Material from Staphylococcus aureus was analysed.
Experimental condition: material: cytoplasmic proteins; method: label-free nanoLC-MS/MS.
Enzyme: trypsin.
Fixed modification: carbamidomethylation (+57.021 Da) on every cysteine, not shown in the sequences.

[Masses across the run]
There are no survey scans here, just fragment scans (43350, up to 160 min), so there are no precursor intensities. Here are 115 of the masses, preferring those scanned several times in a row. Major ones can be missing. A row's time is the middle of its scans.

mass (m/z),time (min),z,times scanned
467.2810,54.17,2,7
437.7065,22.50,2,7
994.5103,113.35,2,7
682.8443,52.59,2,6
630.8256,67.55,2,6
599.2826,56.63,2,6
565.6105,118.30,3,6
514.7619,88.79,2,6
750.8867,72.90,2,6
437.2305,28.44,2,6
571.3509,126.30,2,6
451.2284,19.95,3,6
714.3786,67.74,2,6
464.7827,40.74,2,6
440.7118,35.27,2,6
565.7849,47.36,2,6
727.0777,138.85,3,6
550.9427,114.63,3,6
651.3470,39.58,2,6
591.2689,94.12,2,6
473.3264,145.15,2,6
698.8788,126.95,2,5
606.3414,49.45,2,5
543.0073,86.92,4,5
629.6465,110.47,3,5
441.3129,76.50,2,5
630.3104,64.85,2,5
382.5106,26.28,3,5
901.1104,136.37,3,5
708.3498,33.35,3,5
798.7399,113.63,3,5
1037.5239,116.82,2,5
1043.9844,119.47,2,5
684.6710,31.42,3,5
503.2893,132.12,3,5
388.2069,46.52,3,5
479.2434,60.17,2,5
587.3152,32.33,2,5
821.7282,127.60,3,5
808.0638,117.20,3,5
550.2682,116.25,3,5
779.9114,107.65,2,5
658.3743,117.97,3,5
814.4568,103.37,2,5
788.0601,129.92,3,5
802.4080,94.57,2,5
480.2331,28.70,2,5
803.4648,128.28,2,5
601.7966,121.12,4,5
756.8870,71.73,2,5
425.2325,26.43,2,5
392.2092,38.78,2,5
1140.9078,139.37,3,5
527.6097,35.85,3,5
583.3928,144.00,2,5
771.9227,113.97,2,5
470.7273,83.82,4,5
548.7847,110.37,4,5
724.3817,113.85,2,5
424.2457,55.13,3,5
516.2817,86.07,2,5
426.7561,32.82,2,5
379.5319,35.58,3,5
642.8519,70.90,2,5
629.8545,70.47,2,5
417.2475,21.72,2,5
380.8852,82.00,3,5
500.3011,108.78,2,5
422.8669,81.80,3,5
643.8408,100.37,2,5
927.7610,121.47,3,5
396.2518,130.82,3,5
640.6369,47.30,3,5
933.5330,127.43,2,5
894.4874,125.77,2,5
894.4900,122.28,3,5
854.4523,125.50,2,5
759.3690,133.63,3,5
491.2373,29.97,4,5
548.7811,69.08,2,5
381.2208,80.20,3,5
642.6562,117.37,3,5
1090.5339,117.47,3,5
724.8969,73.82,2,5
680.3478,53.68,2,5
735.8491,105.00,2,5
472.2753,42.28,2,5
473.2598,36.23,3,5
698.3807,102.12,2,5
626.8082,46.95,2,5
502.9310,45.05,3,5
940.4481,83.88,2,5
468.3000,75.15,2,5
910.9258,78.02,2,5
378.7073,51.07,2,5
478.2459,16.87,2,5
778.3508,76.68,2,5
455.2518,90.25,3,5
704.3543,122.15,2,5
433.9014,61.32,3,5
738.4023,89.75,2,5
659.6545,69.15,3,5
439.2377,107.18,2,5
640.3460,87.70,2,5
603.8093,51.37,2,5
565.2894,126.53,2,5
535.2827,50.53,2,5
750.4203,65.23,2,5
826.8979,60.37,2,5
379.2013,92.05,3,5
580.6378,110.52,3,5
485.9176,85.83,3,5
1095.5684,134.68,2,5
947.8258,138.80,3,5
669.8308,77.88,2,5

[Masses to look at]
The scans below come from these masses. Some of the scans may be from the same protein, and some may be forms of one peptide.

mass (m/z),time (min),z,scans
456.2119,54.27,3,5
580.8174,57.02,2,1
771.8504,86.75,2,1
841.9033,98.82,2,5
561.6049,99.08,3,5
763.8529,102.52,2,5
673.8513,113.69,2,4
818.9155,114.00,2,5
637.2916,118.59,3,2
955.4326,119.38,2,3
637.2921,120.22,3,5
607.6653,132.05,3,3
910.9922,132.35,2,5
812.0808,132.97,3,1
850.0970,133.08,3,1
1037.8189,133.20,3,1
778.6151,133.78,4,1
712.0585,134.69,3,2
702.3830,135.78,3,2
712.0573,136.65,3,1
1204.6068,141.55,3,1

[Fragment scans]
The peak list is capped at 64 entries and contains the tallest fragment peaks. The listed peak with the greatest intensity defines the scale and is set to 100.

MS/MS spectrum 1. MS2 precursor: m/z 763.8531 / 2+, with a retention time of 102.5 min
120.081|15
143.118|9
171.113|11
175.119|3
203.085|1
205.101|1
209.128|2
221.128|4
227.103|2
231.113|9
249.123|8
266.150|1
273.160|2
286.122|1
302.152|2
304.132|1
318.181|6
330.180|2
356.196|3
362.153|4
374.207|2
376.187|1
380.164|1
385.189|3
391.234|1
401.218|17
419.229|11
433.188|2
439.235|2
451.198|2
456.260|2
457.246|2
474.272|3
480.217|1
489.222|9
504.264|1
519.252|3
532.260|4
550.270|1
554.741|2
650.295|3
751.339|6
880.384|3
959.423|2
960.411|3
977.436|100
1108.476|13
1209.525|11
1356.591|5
ID: AVFTMPETMSQER - 99%
Source protein: Cysteine synthase (cysK, P63870)
Fragment annotation: immonium F (120.08), a2 (143.12), b2 (171.11), y1 (175.12), internal-FT-CO (221.13), internal-PE (227.10), internal-FT-H2O (231.11), internal-FT (249.12), b3 (318.18), internal-FTM-H2O (362.15), internal-FTM (380.16), a4 (391.23), b4-H2O (401.22), b4 (419.23), y8-H2O²⁺ (480.22), y8²⁺ (489.22), y4 (519.25), b5-H2O (532.26), b5 (550.27), y9²⁺ (554.74), y5 (650.30), y6 (751.34), y7 (880.38), y8-H2O (959.42), y8-NH3 (960.41), y8 (977.44), y9 (1108.48), y10 (1209.53), y11 (1356.59)

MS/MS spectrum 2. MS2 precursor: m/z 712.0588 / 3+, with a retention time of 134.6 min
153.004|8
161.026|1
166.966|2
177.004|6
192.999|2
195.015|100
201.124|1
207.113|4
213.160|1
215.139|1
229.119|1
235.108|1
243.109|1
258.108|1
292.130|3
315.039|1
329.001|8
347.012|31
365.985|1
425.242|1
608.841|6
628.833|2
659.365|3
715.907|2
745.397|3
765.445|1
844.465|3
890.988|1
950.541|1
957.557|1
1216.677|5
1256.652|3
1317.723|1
ID: AYGAELVLTPGSEAMKGAIKK - 90%
Source protein: Cysteine synthase (cysK, P63870)
Fragment annotation: a2 (207.11), b2 (235.11), b3 (292.13), y12²⁺ (608.84), y13²⁺ (659.37), y14²⁺ (715.91), y15²⁺ (765.45), y19²⁺ (950.54), y9-H2O (957.56), y12 (1216.68), y13 (1317.72)

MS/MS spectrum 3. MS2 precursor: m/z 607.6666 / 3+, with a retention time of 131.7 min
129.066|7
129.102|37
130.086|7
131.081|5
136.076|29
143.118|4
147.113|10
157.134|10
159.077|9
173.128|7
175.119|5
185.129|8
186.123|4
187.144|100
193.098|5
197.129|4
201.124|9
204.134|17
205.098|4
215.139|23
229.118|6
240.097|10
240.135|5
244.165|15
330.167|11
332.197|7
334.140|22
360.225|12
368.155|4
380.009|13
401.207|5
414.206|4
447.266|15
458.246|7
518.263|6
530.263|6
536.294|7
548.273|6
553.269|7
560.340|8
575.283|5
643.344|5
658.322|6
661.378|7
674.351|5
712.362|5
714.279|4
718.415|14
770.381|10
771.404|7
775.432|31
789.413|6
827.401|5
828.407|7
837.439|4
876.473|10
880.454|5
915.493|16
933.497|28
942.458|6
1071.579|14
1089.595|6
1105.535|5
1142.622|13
ID: TIDAFLAGVGTGGTLSGVGK - 99%
Source protein: Cysteine synthase (cysK, P63870)
Fragment annotation: internal-AG (129.07), y1-H2O (129.10), y1-NH3 (130.09), internal-GT-CO (131.08), y1 (147.11), internal-LA-CO (157.13), internal-GT (159.08), internal-LS-CO (173.13), internal-LA (185.13), y2-H2O (186.12), a2 (187.14), b2-H2O (197.13), internal-LS (201.12), y2 (204.13), b2 (215.14), internal-ID (229.12), b3 (330.17), internal-AFL (332.20), internal-DAF (334.14), y4 (360.23), b4 (401.21), y11-H2O²⁺ (458.25), b5-H2O (530.26), y13-H2O²⁺ (536.29), b5 (548.27), y6 (560.34), b6-H2O (643.34), y7 (661.38), y8 (718.42), b8-H2O (771.40), y9 (775.43), b8 (789.41), y10 (876.47), y11-H2O (915.49), y11 (933.50), y13-H2O (1071.58), y13 (1089.60), y14-H2O (1142.62)

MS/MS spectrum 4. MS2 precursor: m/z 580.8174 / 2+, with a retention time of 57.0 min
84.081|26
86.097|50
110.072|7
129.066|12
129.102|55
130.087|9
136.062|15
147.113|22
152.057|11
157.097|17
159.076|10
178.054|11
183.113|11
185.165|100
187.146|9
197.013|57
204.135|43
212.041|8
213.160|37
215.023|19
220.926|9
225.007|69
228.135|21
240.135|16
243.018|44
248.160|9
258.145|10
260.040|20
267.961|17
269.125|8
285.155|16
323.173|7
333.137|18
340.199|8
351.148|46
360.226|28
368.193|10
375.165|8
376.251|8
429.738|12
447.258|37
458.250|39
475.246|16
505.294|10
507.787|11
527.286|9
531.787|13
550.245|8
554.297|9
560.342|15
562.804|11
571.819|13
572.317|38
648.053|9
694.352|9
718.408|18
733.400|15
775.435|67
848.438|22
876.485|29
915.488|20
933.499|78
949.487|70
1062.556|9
Against scan 3, this peptide measures about 660.36 Da lighter. The peaks in common include that scan's y1, y2, y4, y6, y8, y9, y10 and y11.
ID: AGVGTGGTLSGVGK - 99%
Source protein: Cysteine synthase (cysK, P63870)
Fragment annotation: immonium K-NH3 (84.08), immonium L/I (86.10), b2 (129.07), y1-H2O (129.10), y1-NH3 (130.09), y1 (147.11), y2 (204.14), b3 (228.14), internal-VGT-H2O (240.14), internal-VGT (258.15), b4 (285.16), y4 (360.23), b5-H2O (368.19), y10-H2O²⁺ (429.74), y5 (447.26), y11-H2O²⁺ (458.25), y12-H2O²⁺ (507.79), y6 (560.34), p-H2O²⁺ (571.82), y8 (718.41), y9 (775.44), y10 (876.49), y11-H2O (915.49), y11 (933.50)

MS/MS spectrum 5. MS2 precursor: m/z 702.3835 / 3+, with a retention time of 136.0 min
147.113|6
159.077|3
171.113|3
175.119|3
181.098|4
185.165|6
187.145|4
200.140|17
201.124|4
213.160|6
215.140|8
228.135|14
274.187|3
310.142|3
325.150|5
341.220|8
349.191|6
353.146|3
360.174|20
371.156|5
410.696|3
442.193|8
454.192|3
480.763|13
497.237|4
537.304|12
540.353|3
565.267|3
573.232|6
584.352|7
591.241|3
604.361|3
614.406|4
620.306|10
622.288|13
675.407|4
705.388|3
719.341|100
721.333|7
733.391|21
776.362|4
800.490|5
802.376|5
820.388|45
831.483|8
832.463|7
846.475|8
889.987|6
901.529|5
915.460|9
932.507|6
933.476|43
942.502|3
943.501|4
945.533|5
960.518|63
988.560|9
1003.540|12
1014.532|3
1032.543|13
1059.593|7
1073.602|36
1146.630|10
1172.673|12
ID: NLLKAYGAELVLTPGSEAMK - 99%
Source protein: Cysteine synthase (cysK, P63870)
Fragment annotation: y1 (147.11), internal-LV-CO (185.17), internal-LT-CO (187.15), a2 (200.14), internal-LV (213.16), internal-LT (215.14), b2 (228.14), b3 (341.22), y3 (349.19), y7²⁺ (360.17), internal-PGSE (371.16), y8²⁺ (410.70), internal-PGSEA (442.19), b9²⁺ (480.76), b10²⁺ (537.30), b5 (540.35), y5 (565.27), internal-PGSEAM (573.23), y6 (622.29), y7 (719.34), y8-H2O (802.38), y8 (820.39), y9-H2O (915.46), y9 (933.48), b9-H2O (942.50), b9 (960.52), y10-H2O (1014.53), y10 (1032.54), b10 (1073.60), b11 (1172.67)

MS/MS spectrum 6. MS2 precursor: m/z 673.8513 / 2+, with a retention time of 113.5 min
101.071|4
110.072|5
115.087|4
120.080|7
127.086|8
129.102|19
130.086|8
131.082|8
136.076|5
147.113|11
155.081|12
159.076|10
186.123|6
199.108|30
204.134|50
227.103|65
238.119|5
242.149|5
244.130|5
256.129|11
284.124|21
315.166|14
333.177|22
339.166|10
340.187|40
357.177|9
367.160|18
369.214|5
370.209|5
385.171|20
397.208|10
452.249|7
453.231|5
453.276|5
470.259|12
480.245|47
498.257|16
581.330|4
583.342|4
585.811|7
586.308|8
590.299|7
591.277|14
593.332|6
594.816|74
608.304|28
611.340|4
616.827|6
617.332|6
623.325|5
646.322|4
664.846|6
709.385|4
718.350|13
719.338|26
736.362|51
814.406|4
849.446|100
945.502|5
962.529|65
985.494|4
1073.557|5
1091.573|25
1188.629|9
ID: TGPELLQQFEGK - 99%
Source protein: Cysteine synthase (cysK, P63870)
Fragment annotation: immonium Q (101.07), immonium F (120.08), internal-GP-CO (127.09), y1-H2O (129.10), y1-NH3 (130.09), a2 (131.08), y1 (147.11), internal-GP (155.08), b2 (159.08), y2-H2O (186.12), internal-PE-CO (199.11), y2 (204.13), internal-PE (227.10), b3-H2O (238.12), internal-LQ (242.15), b3 (256.13), internal-GPE (284.12), y3-H2O (315.17), y3 (333.18), internal-PEL (340.19), a4 (357.18), b4-H2O (367.16), internal-LQQ (370.21), b4 (385.17), internal-GPEL (397.21), a5 (470.26), y4 (480.25), b5 (498.26), internal-PELLQ (581.33), a6 (583.34), y10-H2O²⁺ (585.81), y10-NH3²⁺ (586.31), y5-H2O (590.30), y5-NH3 (591.28), b6-H2O (593.33), y10²⁺ (594.82), y5 (608.30), b6 (611.34), y11²⁺ (623.33), p-H2O²⁺ (664.85), internal-PELLQQ (709.39), y6-H2O (718.35), y6-NH3 (719.34), y6 (736.36), y7 (849.45), y8-NH3 (945.50), y8 (962.53), y9-H2O (1073.56), y9 (1091.57), y10 (1188.63)

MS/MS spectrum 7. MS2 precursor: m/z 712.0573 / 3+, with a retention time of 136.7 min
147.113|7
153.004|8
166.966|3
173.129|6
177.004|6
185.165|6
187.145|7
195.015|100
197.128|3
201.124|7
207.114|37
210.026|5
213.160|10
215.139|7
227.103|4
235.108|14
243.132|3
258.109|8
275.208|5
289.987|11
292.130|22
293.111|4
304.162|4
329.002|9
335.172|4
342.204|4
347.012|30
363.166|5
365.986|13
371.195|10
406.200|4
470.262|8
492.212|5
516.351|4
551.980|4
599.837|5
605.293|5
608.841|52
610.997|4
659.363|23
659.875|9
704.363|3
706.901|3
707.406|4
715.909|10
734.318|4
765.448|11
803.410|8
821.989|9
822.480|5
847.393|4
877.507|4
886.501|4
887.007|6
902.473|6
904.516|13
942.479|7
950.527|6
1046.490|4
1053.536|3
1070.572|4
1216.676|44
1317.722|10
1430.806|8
The same precursor as scan 2, but 2 min later. Recurring here: that scan's b3, y12, y12²⁺, y13, y13²⁺, y14²⁺, y15²⁺ and y19²⁺.
ID: AYGAELVLTPGSEAMKGAIKK - 98%
Source protein: Cysteine synthase (cysK, P63870)
Fragment annotation: y1 (147.11), internal-LV-CO (185.17), internal-LT-CO (187.15), internal-LT-H2O (197.13), a2 (207.11), internal-LV (213.16), internal-LT (215.14), b2 (235.11), internal-EL (243.13), internal-GAE (258.11), y2 (275.21), b3 (292.13), a4 (335.17), internal-ELV (342.20), b4 (363.17), internal-GAEL (371.20), b5 (492.21), y5 (516.35), y12-H2O²⁺ (599.84), b6 (605.29), y12²⁺ (608.84), y13²⁺ (659.36), b7 (704.36), y14-H2O²⁺ (706.90), y14-H2O²⁺ iso1 (707.41), y14²⁺ (715.91), y15²⁺ (765.45), y16²⁺ (821.99), y17-H2O²⁺ (877.51), y17²⁺ (886.50), y17²⁺ iso1 (887.01), y19²⁺ (950.53), y12 (1216.68), y13 (1317.72), y14 (1430.81)

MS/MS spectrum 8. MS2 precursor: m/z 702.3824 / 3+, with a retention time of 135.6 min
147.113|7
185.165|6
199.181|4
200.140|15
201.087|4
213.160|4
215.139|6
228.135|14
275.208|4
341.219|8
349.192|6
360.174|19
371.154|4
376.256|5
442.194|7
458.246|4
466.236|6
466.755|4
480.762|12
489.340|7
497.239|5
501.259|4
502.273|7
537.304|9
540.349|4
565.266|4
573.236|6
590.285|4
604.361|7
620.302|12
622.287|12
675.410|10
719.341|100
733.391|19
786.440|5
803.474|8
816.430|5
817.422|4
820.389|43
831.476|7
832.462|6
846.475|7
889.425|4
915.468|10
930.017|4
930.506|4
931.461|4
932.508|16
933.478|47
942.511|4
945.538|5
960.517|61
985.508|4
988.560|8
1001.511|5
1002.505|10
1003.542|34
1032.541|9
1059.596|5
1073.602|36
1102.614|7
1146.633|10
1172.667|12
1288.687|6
Same precursor as scan 5 and at about the same time. Recurring here: scan 5's y3, y5, y6, y7, y7²⁺, y8, y9 and y10.
ID: NLLKAYGAELVLTPGSEAMK - 99%
Source protein: Cysteine synthase (cysK, P63870)
Fragment annotation: y1 (147.11), internal-LV-CO (185.17), a2 (200.14), internal-AE (201.09), internal-LV (213.16), internal-LT (215.14), b2 (228.14), b3 (341.22), y3 (349.19), y7²⁺ (360.17), internal-PGSE (371.15), internal-PGSEA (442.19), b9²⁺ (480.76), b10²⁺ (537.30), b5 (540.35), y5 (565.27), internal-PGSEAM (573.24), y6 (622.29), y7 (719.34), a8 (803.47), y8 (820.39), b8 (831.48), y9-H2O (915.47), y18-H2O²⁺ (930.51), y9 (933.48), b9-H2O (942.51), b9 (960.52), y10 (1032.54), b10 (1073.60), b11 (1172.67)
Probably mixed in: MNKTDLINAVAEQADLTKK/3 at m/z 701.71, with y2 (275.21), y3 (376.26), y4 (489.34), y6 (675.41), b7 (816.43), y8 (932.51), b9 (1001.51), y9 (1003.54), y10 (1102.61)

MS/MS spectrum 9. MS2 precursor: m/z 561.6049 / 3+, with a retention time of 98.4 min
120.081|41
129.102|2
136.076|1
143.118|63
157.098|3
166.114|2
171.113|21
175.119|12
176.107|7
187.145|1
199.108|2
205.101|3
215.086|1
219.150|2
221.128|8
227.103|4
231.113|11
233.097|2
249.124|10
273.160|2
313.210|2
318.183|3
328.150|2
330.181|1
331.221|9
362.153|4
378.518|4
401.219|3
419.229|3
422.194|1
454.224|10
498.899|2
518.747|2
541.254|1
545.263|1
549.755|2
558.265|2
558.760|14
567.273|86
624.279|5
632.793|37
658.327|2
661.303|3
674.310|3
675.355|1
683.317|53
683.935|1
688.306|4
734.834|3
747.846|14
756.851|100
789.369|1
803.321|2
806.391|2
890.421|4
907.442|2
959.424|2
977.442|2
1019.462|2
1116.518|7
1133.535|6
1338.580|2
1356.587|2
Relative to scan 1, this peptide measures about 156.10 Da heavier. Recurring here: that scan's b2, b3, b4 and y1. Moved by the same mass, divided by the ion's charge: that scan's y4 to 675.36 (y5 here), y5 to 806.39 (y6 here), y6 to 907.44 (y7 here), y8 to 1133.54 (y9 here), y8²⁺ to 567.27 (y9²⁺ here).
ID: AVFTMPETMSQERR - 99%
Source protein: Cysteine synthase (cysK, P63870)
Fragment annotation: immonium F (120.08), a2 (143.12), y2²⁺ (166.11), b2 (171.11), y1 (175.12), internal-PE-CO (199.11), internal-TM-CO (205.10), internal-TM-H2O (215.09), internal-FT-CO (221.13), internal-PE (227.10), internal-FT-H2O (231.11), internal-TM (233.10), internal-FT (249.12), y2-H2O (313.21), b3 (318.18), internal-PET (328.15), y2 (331.22), b4-H2O (401.22), b4 (419.23), y7²⁺ (454.22), y8²⁺ (518.75), y9-H2O²⁺ (558.27), y9-NH3²⁺ (558.76), y9²⁺ (567.27), y10-NH3²⁺ (624.28), y10²⁺ (632.79), y5-NH3 (658.33), y11-H2O²⁺ (674.31), y5 (675.36), y11²⁺ (683.32), y12-H2O²⁺ (747.85), y12²⁺ (756.85), y6-NH3 (789.37), y6 (806.39), y7-NH3 (890.42), y7 (907.44), y8-NH3 (1019.46), y9-NH3 (1116.52), y9 (1133.54)

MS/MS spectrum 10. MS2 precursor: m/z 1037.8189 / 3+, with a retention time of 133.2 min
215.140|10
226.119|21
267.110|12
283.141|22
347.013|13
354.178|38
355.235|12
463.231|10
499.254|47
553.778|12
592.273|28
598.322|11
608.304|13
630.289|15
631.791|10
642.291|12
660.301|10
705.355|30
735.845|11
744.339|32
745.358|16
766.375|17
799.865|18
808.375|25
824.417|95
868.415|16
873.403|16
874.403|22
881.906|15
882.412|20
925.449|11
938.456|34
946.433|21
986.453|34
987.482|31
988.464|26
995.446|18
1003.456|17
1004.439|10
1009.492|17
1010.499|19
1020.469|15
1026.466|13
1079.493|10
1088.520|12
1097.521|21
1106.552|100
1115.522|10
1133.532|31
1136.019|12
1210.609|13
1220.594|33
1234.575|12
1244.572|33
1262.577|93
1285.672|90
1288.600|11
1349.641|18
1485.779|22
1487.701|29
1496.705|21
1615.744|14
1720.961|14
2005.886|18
ID: ELKEEHGYFEPQQFENPANPEVHELT - 99%
Source protein: Cysteine synthase (cysK, P63870)
Fragment annotation: a2 (215.14), internal-PQ (226.12), internal-EH (267.11), internal-NPA (283.14), internal-PQQ (354.18), internal-PEVH (463.23), y4 (499.25), y10²⁺ (553.78), internal-PEVHE (592.27), y5 (598.32), internal-PANPEV (608.30), internal-PQQFE (630.29), b10²⁺ (631.79), internal-PEVHEL (705.36), b12²⁺ (744.34), b6 (766.38), b13-NH3²⁺ (799.87), b13²⁺ (808.38), y7 (824.42), b14-NH3²⁺ (873.40), b14²⁺ (881.91), b14²⁺ iso1 (882.41), y16²⁺ (925.45), y8 (938.46), b15²⁺ (946.43), b8 (986.45), b16²⁺ (1003.46), y9 (1009.49), y9 iso1 (1010.50), y10 (1106.55), b9-H2O (1115.52), b9 (1133.53), b19-NH3²⁺ (1136.02), y11 (1220.59), a10 (1234.58), b10-H2O (1244.57), b10 (1262.58), y12 (1349.64), b12 (1487.70), y13 (1496.71), b13 (1615.74), b16 (2005.89)

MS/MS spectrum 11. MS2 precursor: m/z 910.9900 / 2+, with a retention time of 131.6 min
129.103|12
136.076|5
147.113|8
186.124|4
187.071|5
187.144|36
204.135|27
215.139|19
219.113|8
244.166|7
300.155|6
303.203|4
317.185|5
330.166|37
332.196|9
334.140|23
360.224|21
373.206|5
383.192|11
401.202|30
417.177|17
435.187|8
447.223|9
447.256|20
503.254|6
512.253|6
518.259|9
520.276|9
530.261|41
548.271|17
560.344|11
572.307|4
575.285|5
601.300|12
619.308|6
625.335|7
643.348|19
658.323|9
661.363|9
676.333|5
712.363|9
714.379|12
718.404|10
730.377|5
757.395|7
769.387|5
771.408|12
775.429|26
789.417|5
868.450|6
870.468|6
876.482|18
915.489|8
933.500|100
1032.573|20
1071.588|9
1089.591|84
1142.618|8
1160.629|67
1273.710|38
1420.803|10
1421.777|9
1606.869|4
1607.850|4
Same neutral mass as scan 3, at another charge and at about the same time. The peaks in common include that scan's y2, y4, y6, y8, y9, y10, y11 and y13.
ID: TIDAFLAGVGTGGTLSGVGK - 99%
Source protein: Cysteine synthase (cysK, P63870)
Fragment annotation: y1-H2O (129.10), y1 (147.11), y2-H2O (186.12), internal-DA (187.07), a2 (187.14), y2 (204.14), b2 (215.14), internal-AF (219.11), internal-IDA (300.16), y3 (303.20), b3 (330.17), internal-AFL (332.20), internal-DAF (334.14), y4 (360.22), a4 (373.21), b4-H2O (383.19), b4 (401.20), internal-IDAF (447.22), y5 (447.26), a5 (520.28), b5-H2O (530.26), b5 (548.27), y6 (560.34), y14-NH3²⁺ (572.31), b6-H2O (643.35), b6 (661.36), b7-H2O (714.38), y8 (718.40), b8-H2O (771.41), y9 (775.43), b8 (789.42), b9-H2O (870.47), y10 (876.48), y11-H2O (915.49), y11 (933.50), y12 (1032.57), y13-H2O (1071.59), y13 (1089.59), y14-H2O (1142.62), y14 (1160.63), y15 (1273.71), y16 (1420.80), y18 (1606.87)

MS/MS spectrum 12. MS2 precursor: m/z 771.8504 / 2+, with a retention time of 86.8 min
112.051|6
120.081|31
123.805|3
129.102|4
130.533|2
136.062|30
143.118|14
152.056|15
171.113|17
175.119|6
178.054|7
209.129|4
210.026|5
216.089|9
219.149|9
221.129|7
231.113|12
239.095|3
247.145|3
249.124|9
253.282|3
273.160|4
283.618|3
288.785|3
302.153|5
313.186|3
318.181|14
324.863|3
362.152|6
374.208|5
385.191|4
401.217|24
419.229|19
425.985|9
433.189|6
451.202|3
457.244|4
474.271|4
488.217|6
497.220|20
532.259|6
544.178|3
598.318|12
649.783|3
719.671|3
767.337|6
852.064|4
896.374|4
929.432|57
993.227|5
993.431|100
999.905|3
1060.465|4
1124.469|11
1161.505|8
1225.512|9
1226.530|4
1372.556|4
Against scan 1, the neutral mass is about 15.99 Da heavier. Shared peaks include that scan's b2, b3, b4 and y1. Moved by the same mass, divided by the ion's charge: that scan's y6 to 767.34, y7 to 896.37, y8 to 993.43, y8²⁺ to 497.22, y9 to 1124.47.
ID: AVFTMPETM[Oxidation]SQER - 99%
Source protein: Cysteine synthase (cysK, P63870)
Fragment annotation: immonium F (120.08), a2 (143.12), b2 (171.11), y1 (175.12), internal-VF-CO (219.15), internal-FT-CO (221.13), internal-FT-H2O (231.11), internal-VF (247.15), internal-FT (249.12), b3 (318.18), b4-H2O (401.22), b4 (419.23), y8-H2O²⁺ (488.22), y8²⁺ (497.22), b5-H2O (532.26), y6 (767.34), y7 (896.37), y8-CH4SO (929.43), y8 (993.43), y9 (1124.47), y10 (1225.51)

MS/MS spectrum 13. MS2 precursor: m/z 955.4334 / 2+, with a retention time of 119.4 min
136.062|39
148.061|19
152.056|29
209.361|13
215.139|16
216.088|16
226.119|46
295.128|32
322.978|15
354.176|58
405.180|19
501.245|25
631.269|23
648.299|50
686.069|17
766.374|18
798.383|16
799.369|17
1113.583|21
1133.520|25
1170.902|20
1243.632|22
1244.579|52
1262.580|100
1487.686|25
Against scan 10, the neutral mass is about 1201.58 Da lighter. Recurring here: that scan's b6, b9, b10 and b12. Moved by the same mass: that scan's y12 to 148.06 (y1 here), y13 to 295.13 (y2 here).
ID: ELKEEHGYFEPQQFE - 90%
Source protein: Cysteine synthase (cysK, P63870)
Fragment annotation: y1 (148.06), a2 (215.14), internal-PQ (226.12), y2 (295.13), internal-PQQ (354.18), y3-H2O (405.18), internal-PQQF (501.25), y5-NH3 (631.27), y5 (648.30), b6 (766.37), b13-H2O²⁺ (799.37), b9 (1133.52), b10-H2O (1244.58), b10 (1262.58), b12 (1487.69)

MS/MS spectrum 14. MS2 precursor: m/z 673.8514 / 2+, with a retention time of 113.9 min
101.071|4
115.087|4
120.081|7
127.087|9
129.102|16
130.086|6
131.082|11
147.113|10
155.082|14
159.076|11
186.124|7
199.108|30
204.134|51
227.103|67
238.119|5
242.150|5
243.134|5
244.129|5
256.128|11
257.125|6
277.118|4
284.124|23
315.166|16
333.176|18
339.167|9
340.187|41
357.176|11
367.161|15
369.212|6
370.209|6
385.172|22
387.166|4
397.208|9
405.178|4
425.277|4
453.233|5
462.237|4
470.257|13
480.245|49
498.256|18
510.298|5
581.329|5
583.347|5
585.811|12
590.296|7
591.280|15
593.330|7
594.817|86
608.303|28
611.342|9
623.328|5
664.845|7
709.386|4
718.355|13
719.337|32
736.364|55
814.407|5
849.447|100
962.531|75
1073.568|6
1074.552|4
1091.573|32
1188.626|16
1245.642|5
The same precursor as scan 6 and at about the same time. Shared peaks include that scan's y5, y6, y7, y8, y9, y10, y10²⁺ and y11²⁺.
ID: TGPELLQQFEGK - 99%
Source protein: Cysteine synthase (cysK, P63870)
Fragment annotation: immonium Q (101.07), immonium F (120.08), internal-GP-CO (127.09), y1-H2O (129.10), y1-NH3 (130.09), a2 (131.08), y1 (147.11), internal-GP (155.08), b2 (159.08), y2-H2O (186.12), internal-PE-CO (199.11), y2 (204.13), internal-PE (227.10), b3-H2O (238.12), internal-LQ (242.15), internal-EL (243.13), b3 (256.13), internal-QQ (257.13), internal-FE (277.12), internal-GPE (284.12), y3-H2O (315.17), y3 (333.18), internal-PEL (340.19), a4 (357.18), b4-H2O (367.16), internal-LQQ (370.21), b4 (385.17), internal-QFE-H2O (387.17), internal-GPEL (397.21), internal-QFE (405.18), y4-H2O (462.24), a5 (470.26), y4 (480.25), b5 (498.26), internal-PELLQ (581.33), a6 (583.35), y10-H2O²⁺ (585.81), y5-H2O (590.30), y5-NH3 (591.28), b6-H2O (593.33), y10²⁺ (594.82), y5 (608.30), b6 (611.34), y11²⁺ (623.33), p-H2O²⁺ (664.85), internal-PELLQQ (709.39), y6-H2O (718.36), y6-NH3 (719.34), y6 (736.36), y7 (849.45), y8 (962.53), y9-H2O (1073.57), y9-NH3 (1074.55), y9 (1091.57), y10 (1188.63), y11 (1245.64)

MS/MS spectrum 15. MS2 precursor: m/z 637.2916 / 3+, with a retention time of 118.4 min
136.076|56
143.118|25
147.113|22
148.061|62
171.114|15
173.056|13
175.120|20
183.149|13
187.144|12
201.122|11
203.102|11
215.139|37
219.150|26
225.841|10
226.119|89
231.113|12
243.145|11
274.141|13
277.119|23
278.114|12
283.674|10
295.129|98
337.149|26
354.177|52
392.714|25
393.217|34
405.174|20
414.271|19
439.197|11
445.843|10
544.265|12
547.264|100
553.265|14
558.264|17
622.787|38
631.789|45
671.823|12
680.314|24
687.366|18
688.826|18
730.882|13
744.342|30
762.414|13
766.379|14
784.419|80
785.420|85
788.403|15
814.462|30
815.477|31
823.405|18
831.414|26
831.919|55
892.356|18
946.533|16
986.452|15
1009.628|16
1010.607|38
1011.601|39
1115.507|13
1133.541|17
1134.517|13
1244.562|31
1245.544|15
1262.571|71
Same neutral mass as scan 13, at another charge. Recurring here: scan 13's b6, b9, b10, y1 and y2.
ID: ELKEEHGYFEPQQFE - 99%
Source protein: Cysteine synthase (cysK, P63870)
Fragment annotation: immonium Y (136.08), y1 (148.06), a2 (215.14), y2-H2O (277.12), y2 (295.13), internal-PQQ (354.18), y3-H2O (405.17), b9-H2O²⁺ (558.26), b10-H2O²⁺ (622.79), b10²⁺ (631.79), b11²⁺ (680.31), b12²⁺ (744.34), b6 (766.38), b7 (823.41), b8 (986.45), b9-H2O (1115.51), b9 (1133.54), b10-H2O (1244.56), b10-NH3 (1245.54), b10 (1262.57)

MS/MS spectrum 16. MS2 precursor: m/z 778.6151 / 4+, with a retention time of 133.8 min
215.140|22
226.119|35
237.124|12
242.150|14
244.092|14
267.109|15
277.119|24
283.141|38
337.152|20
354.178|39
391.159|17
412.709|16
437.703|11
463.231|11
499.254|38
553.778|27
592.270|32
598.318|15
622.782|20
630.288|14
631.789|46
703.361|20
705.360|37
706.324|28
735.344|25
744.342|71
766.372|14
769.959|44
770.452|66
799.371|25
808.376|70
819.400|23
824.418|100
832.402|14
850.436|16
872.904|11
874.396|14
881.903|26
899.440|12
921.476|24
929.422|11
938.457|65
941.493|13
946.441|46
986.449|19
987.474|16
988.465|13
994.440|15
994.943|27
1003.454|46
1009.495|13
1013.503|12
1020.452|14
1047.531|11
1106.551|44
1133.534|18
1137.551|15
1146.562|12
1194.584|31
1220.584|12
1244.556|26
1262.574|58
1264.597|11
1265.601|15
Same neutral mass as scan 10, in a different charge state. The peaks in common include scan 10's y4, y5, y7, y8, y9, y10, y10²⁺ and y11.
ID: ELKEEHGYFEPQQFENPANPEVHELT - 99%
Source protein: Cysteine synthase (cysK, P63870)
Fragment annotation: a2 (215.14), internal-PQ (226.12), internal-EN (244.09), internal-EH (267.11), internal-FE (277.12), internal-NPA (283.14), internal-PQQ (354.18), internal-FEN (391.16), y7²⁺ (412.71), internal-PEVH (463.23), y4 (499.25), y10²⁺ (553.78), internal-PEVHE (592.27), y5 (598.32), b10-H2O²⁺ (622.78), internal-PQQFE (630.29), b10²⁺ (631.79), internal-PEVHEL (705.36), b12-H2O²⁺ (735.34), b12²⁺ (744.34), b6 (766.37), b13-H2O²⁺ (799.37), b13²⁺ (808.38), y7 (824.42), b14-H2O²⁺ (872.90), b14²⁺ (881.90), y8 (938.46), b15²⁺ (946.44), b8 (986.45), b16-H2O²⁺ (994.44), b16-NH3²⁺ (994.94), b16²⁺ (1003.45), y9 (1009.50), y10 (1106.55), b9 (1133.53), y11 (1220.58), b10-H2O (1244.56), b10 (1262.57)

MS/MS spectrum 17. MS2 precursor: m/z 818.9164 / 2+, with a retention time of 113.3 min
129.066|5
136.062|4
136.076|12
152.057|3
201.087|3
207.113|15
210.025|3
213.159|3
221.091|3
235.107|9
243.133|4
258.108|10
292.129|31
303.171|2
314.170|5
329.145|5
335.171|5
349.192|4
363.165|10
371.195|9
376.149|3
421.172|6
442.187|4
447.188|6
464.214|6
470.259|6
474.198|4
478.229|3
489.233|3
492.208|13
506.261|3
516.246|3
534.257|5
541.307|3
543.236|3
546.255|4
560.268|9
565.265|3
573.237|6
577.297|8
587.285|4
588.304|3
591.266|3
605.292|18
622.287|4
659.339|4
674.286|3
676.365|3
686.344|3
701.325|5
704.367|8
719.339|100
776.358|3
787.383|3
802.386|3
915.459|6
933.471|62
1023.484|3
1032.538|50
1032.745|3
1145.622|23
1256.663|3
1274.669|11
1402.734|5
Compared with scan 8, the neutral mass is about 468.31 Da lighter. Recurring here: that scan's y3, y5, y6, y7, y9 and y10. Moved by the same mass: scan 8's b8 to 363.17 (b4 here), b9 to 492.21 (b5 here), b10 to 605.29 (b6 here), b11 to 704.37 (b7 here).
ID: AYGAELVLTPGSEAMK - 99%
Source protein: Cysteine synthase (cysK, P63870)
Fragment annotation: internal-GA (129.07), immonium Y (136.08), internal-AE (201.09), a2 (207.11), internal-LV (213.16), internal-YG (221.09), b2 (235.11), internal-EL (243.13), internal-GAE (258.11), b3 (292.13), internal-AEL (314.17), a4 (335.17), y3 (349.19), b4 (363.17), internal-GAEL (371.20), internal-YGAE (421.17), a5 (464.21), b5-H2O (474.20), y4 (478.23), b5 (492.21), y5 (565.27), internal-PGSEAM (573.24), a6 (577.30), b6-H2O (587.29), b6 (605.29), y6 (622.29), a7 (676.37), b7-H2O (686.34), y7-H2O (701.33), b7 (704.37), y7 (719.34), y9-H2O (915.46), y9 (933.47), y10 (1032.54), y11 (1145.62), y12-H2O (1256.66), y12 (1274.67), y14 (1402.73)

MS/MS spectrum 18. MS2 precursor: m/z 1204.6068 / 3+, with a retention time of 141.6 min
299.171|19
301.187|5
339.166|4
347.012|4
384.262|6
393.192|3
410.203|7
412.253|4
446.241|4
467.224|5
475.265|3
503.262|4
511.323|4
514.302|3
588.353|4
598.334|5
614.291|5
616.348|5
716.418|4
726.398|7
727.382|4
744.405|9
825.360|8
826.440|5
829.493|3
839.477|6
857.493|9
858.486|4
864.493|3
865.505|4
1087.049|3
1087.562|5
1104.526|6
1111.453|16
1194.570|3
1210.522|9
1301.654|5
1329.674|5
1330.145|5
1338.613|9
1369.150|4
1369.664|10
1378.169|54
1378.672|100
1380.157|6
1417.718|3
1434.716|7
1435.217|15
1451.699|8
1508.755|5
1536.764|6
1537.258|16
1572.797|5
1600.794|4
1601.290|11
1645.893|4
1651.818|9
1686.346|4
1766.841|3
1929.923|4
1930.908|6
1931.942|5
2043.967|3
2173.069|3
ID: LQGLGAGFIPGTLNTEIYDSIIKVGNDTAMEMSR - 90%
Source protein: Cysteine synthase (cysK, P63870)
Fragment annotation: b3 (299.17), a4 (384.26), y3 (393.19), b4 (412.25), b8-H2O (726.40), b8-NH3 (727.38), b8 (744.41), y7 (825.36), a9 (829.49), b9-H2O (839.48), b9 (857.49), y10 (1111.45), y11 (1210.52), y12 (1338.61), y25-NH3²⁺ (1369.66), y25²⁺ (1378.17), y25²⁺ iso1 (1378.67), y26²⁺ (1434.72), y26²⁺ iso1 (1435.22), y13 (1451.70), y28²⁺ (1536.76), y28²⁺ iso1 (1537.26), y30²⁺ (1600.79), y30²⁺ iso1 (1601.29), y15 (1651.82), y16 (1766.84), y17 (1929.92)

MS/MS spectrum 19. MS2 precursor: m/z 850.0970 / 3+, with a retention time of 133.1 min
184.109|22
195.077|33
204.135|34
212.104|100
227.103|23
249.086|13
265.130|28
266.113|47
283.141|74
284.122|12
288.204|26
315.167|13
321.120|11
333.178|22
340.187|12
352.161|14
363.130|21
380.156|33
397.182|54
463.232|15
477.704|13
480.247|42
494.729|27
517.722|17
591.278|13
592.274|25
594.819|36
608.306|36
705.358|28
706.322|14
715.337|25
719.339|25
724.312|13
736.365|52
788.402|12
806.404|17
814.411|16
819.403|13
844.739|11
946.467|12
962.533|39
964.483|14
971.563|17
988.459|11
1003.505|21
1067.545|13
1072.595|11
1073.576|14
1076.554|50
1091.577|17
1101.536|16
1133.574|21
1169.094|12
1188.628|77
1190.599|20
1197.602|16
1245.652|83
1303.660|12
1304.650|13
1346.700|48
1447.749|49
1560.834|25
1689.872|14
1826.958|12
Against scan 14, this peptide measures about 1201.58 Da heavier. Shared peaks include scan 14's y4, y5, y6, y8, y9, y10, y10²⁺ and y11.
ID: NPANPEVHELTTGPELLQQFEGK - 99%
Source protein: Cysteine synthase (cysK, P63870)
Fragment annotation: a2 (184.11), b2-NH3 (195.08), y2 (204.14), b2 (212.10), internal-PE (227.10), b3-H2O (265.13), b3-NH3 (266.11), b3 (283.14), y3-H2O (315.17), y3 (333.18), internal-PEL (340.19), b4-NH3 (380.16), b4 (397.18), internal-PEVH (463.23), y4 (480.25), b9²⁺ (494.73), y5-NH3 (591.28), internal-PEVHE (592.27), y10²⁺ (594.82), y5 (608.31), internal-PEVHEL (705.36), y6-NH3 (719.34), y6 (736.37), y8 (962.53), b9 (988.46), y19-H2O²⁺ (1067.55), y9-H2O (1073.58), y19²⁺ (1076.55), y9 (1091.58), b10 (1101.54), y20²⁺ (1133.57), y21²⁺ (1169.09), y10 (1188.63), y11 (1245.65), y12 (1346.70), y13 (1447.75), y14 (1560.83), y15 (1689.87)

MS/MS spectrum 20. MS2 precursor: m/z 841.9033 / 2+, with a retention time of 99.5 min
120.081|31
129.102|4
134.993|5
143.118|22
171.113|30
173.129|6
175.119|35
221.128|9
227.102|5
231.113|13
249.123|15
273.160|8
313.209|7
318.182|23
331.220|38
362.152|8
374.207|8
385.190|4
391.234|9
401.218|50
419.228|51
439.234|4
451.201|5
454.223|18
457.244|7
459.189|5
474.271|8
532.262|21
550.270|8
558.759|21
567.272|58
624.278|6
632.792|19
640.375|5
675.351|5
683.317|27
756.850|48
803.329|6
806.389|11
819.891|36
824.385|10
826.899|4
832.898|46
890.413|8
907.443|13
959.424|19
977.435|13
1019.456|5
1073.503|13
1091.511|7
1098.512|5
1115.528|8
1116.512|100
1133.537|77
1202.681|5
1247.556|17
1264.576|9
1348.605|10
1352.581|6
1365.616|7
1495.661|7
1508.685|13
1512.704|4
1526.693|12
The same neutral mass as scan 9, at another charge. The peaks in common include scan 9's y6, y7, y7²⁺, y9, y9²⁺, y10²⁺, y11²⁺ and y12²⁺.
ID: AVFTMPETMSQERR - 99%
Source protein: Cysteine synthase (cysK, P63870)
Fragment annotation: immonium F (120.08), a2 (143.12), b2 (171.11), y1 (175.12), internal-FT-CO (221.13), internal-PE (227.10), internal-FT-H2O (231.11), internal-FT (249.12), y2-H2O (313.21), b3 (318.18), y2 (331.22), a4 (391.23), b4-H2O (401.22), b4 (419.23), y7²⁺ (454.22), internal-TMPE (459.19), b5-H2O (532.26), b5 (550.27), y9-NH3²⁺ (558.76), y9²⁺ (567.27), y10-NH3²⁺ (624.28), y10²⁺ (632.79), y5 (675.35), y11²⁺ (683.32), y12²⁺ (756.85), y6 (806.39), p-H2O²⁺ (832.90), y7-NH3 (890.41), y7 (907.44), y8-NH3 (1019.46), y9-H2O (1115.53), y9-NH3 (1116.51), y9 (1133.54), y10-NH3 (1247.56), y10 (1264.58), y11-NH3 (1348.61), b12 (1352.58), y11 (1365.62), y12-NH3 (1495.66), b13 (1508.69), y12 (1512.70)

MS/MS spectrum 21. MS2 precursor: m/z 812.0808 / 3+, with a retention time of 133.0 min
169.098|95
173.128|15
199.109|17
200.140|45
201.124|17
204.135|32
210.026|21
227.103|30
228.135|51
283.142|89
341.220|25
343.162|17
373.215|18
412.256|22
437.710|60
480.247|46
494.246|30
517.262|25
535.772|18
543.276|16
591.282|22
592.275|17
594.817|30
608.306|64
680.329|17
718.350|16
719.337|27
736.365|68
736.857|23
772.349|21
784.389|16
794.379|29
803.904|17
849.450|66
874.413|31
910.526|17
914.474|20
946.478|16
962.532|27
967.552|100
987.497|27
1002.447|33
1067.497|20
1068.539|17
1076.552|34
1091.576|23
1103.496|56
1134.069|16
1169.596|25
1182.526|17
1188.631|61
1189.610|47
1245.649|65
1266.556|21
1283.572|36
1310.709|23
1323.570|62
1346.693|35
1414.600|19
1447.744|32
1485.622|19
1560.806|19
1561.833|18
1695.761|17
Compared with scan 19, this peptide measures about 114.05 Da lighter. Recurring here: that scan's y8, y9, y10, y10²⁺, y11, y12, y13 and y19²⁺. Moved by the same mass, divided by the ion's charge: scan 19's b3 to 169.10 (b2 here), b4 to 283.14 (b3 here), b9 to 874.41 (b8 here), b9²⁺ to 437.71 (b8²⁺ here), b10 to 987.50 (b9 here).
ID: PANPEVHELTTGPELLQQFEGK - 99%
Source protein: Cysteine synthase (cysK, P63870)
Fragment annotation: b2 (169.10), internal-PE-CO (199.11), y2 (204.14), internal-PE (227.10), b3 (283.14), b8²⁺ (437.71), y4 (480.25), b9²⁺ (494.25), b10-H2O²⁺ (535.77), b6-NH3 (591.28), internal-PEVHE (592.28), y10²⁺ (594.82), b6 (608.31), y6-H2O (718.35), y6-NH3 (719.34), y6 (736.37), b14²⁺ (736.86), b15-H2O²⁺ (784.39), y7 (849.45), b8 (874.41), y8 (962.53), b9 (987.50), y19²⁺ (1076.55), y9 (1091.58), y10 (1188.63), y11 (1245.65), y12 (1346.69), y13 (1447.74)

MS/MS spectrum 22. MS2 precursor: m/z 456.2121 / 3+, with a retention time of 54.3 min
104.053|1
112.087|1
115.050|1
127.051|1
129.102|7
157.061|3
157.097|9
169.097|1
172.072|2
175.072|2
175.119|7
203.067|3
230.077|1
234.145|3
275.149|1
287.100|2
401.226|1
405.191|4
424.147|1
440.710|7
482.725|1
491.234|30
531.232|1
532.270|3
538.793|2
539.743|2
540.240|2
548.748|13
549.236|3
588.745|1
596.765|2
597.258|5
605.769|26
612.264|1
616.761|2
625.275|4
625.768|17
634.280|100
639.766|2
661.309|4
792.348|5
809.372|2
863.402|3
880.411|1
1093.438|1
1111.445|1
ID: VGNDTAMEMSRR - 99%
Source protein: Cysteine synthase (cysK, P63870)
Fragment annotation: immonium M (104.05), immonium R-NH3 (112.09), a2 (129.10), b2 (157.10), internal-GN (172.07), y1 (175.12), internal-ND (230.08), y4²⁺ (275.15), internal-GND (287.10), y3-NH3 (401.23), y6²⁺ (405.19), y7²⁺ (440.71), y8-NH3²⁺ (482.73), y8²⁺ (491.23), y4-NH3 (532.27), y9-H2O²⁺ (539.74), b6-H2O (540.24), y9²⁺ (548.75), b11²⁺ (596.77), y10-NH3²⁺ (597.26), y10²⁺ (605.77), y11-H2O²⁺ (625.28), y11-NH3²⁺ (625.77), y11²⁺ (634.28), y5-NH3 (661.31), y6-NH3 (792.35), y6 (809.37), y7 (880.41)

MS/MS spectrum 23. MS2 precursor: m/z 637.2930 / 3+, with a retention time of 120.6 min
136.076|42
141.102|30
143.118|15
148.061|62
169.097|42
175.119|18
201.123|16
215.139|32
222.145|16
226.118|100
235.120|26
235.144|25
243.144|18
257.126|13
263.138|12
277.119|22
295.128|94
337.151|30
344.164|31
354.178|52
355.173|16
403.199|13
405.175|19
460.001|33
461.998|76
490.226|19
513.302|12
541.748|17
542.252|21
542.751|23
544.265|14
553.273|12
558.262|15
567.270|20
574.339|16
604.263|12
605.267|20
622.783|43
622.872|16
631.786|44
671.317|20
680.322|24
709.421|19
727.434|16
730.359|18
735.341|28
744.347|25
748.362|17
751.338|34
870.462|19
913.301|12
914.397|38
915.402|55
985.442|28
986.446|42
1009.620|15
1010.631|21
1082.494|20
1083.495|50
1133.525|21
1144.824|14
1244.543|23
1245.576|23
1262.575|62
Same precursor as scan 15, but 2 min later. Recurring here: scan 15's b8, b9, b10, b10²⁺, b11²⁺, b12²⁺, y1 and y2.
ID: ELKEEHGYFEPQQFE - 99%
Source protein: Cysteine synthase (cysK, P63870)
Fragment annotation: immonium Y (136.08), y1 (148.06), a2 (215.14), y2-H2O (277.12), y2 (295.13), internal-PQQ (354.18), b7-H2O²⁺ (403.20), y3-H2O (405.18), b9-H2O²⁺ (558.26), b9²⁺ (567.27), b10-H2O²⁺ (622.78), b10²⁺ (631.79), b11-H2O²⁺ (671.32), b11²⁺ (680.32), b12-H2O²⁺ (735.34), b12²⁺ (744.35), b6-H2O (748.36), b8 (986.45), b9 (1133.53), b10-H2O (1244.54), b10 (1262.58)

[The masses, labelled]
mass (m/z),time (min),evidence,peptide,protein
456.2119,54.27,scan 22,VGNDTAMEMSRR,cysK
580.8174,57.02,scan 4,AGVGTGGTLSGVGK,cysK
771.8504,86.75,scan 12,AVFTMPETM[Oxidation]SQER,cysK
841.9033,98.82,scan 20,AVFTMPETMSQERR,cysK
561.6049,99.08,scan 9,AVFTMPETMSQERR,cysK
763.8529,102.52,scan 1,AVFTMPETMSQER,cysK
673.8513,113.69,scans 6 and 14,TGPELLQQFEGK,cysK
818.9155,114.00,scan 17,AYGAELVLTPGSEAMK,cysK
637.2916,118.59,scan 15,ELKEEHGYFEPQQFE,cysK
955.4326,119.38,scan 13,ELKEEHGYFEPQQFE,cysK
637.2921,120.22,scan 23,ELKEEHGYFEPQQFE,cysK
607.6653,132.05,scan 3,TIDAFLAGVGTGGTLSGVGK,cysK
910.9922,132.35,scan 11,TIDAFLAGVGTGGTLSGVGK,cysK
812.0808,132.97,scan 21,PANPEVHELTTGPELLQQFEGK,cysK
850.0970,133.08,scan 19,NPANPEVHELTTGPELLQQFEGK,cysK
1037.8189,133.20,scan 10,ELKEEHGYFEPQQFENPANPEVHELT,cysK
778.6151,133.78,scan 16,ELKEEHGYFEPQQFENPANPEVHELT,cysK
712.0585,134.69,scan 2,AYGAELVLTPGSEAMKGAIKK,cysK
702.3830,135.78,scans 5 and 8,NLLKAYGAELVLTPGSEAMK,cysK
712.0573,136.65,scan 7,AYGAELVLTPGSEAMKGAIKK,cysK
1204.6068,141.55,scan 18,LQGLGAGFIPGTLNTEIYDSIIKVGNDTAMEMSR,cysK

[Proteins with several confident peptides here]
- Scans 1, 2, 3, 4, 5, 6, 7, 8, 9, 10, 11, 12, 13, 14, 15, 16, 17, 18, 19, 20, 21, 22 and 23: 14 peptides of Cysteine synthase (cysK, P63870). These scans cover residues 92-130, 133-190 and 222-256 of its 310 residues.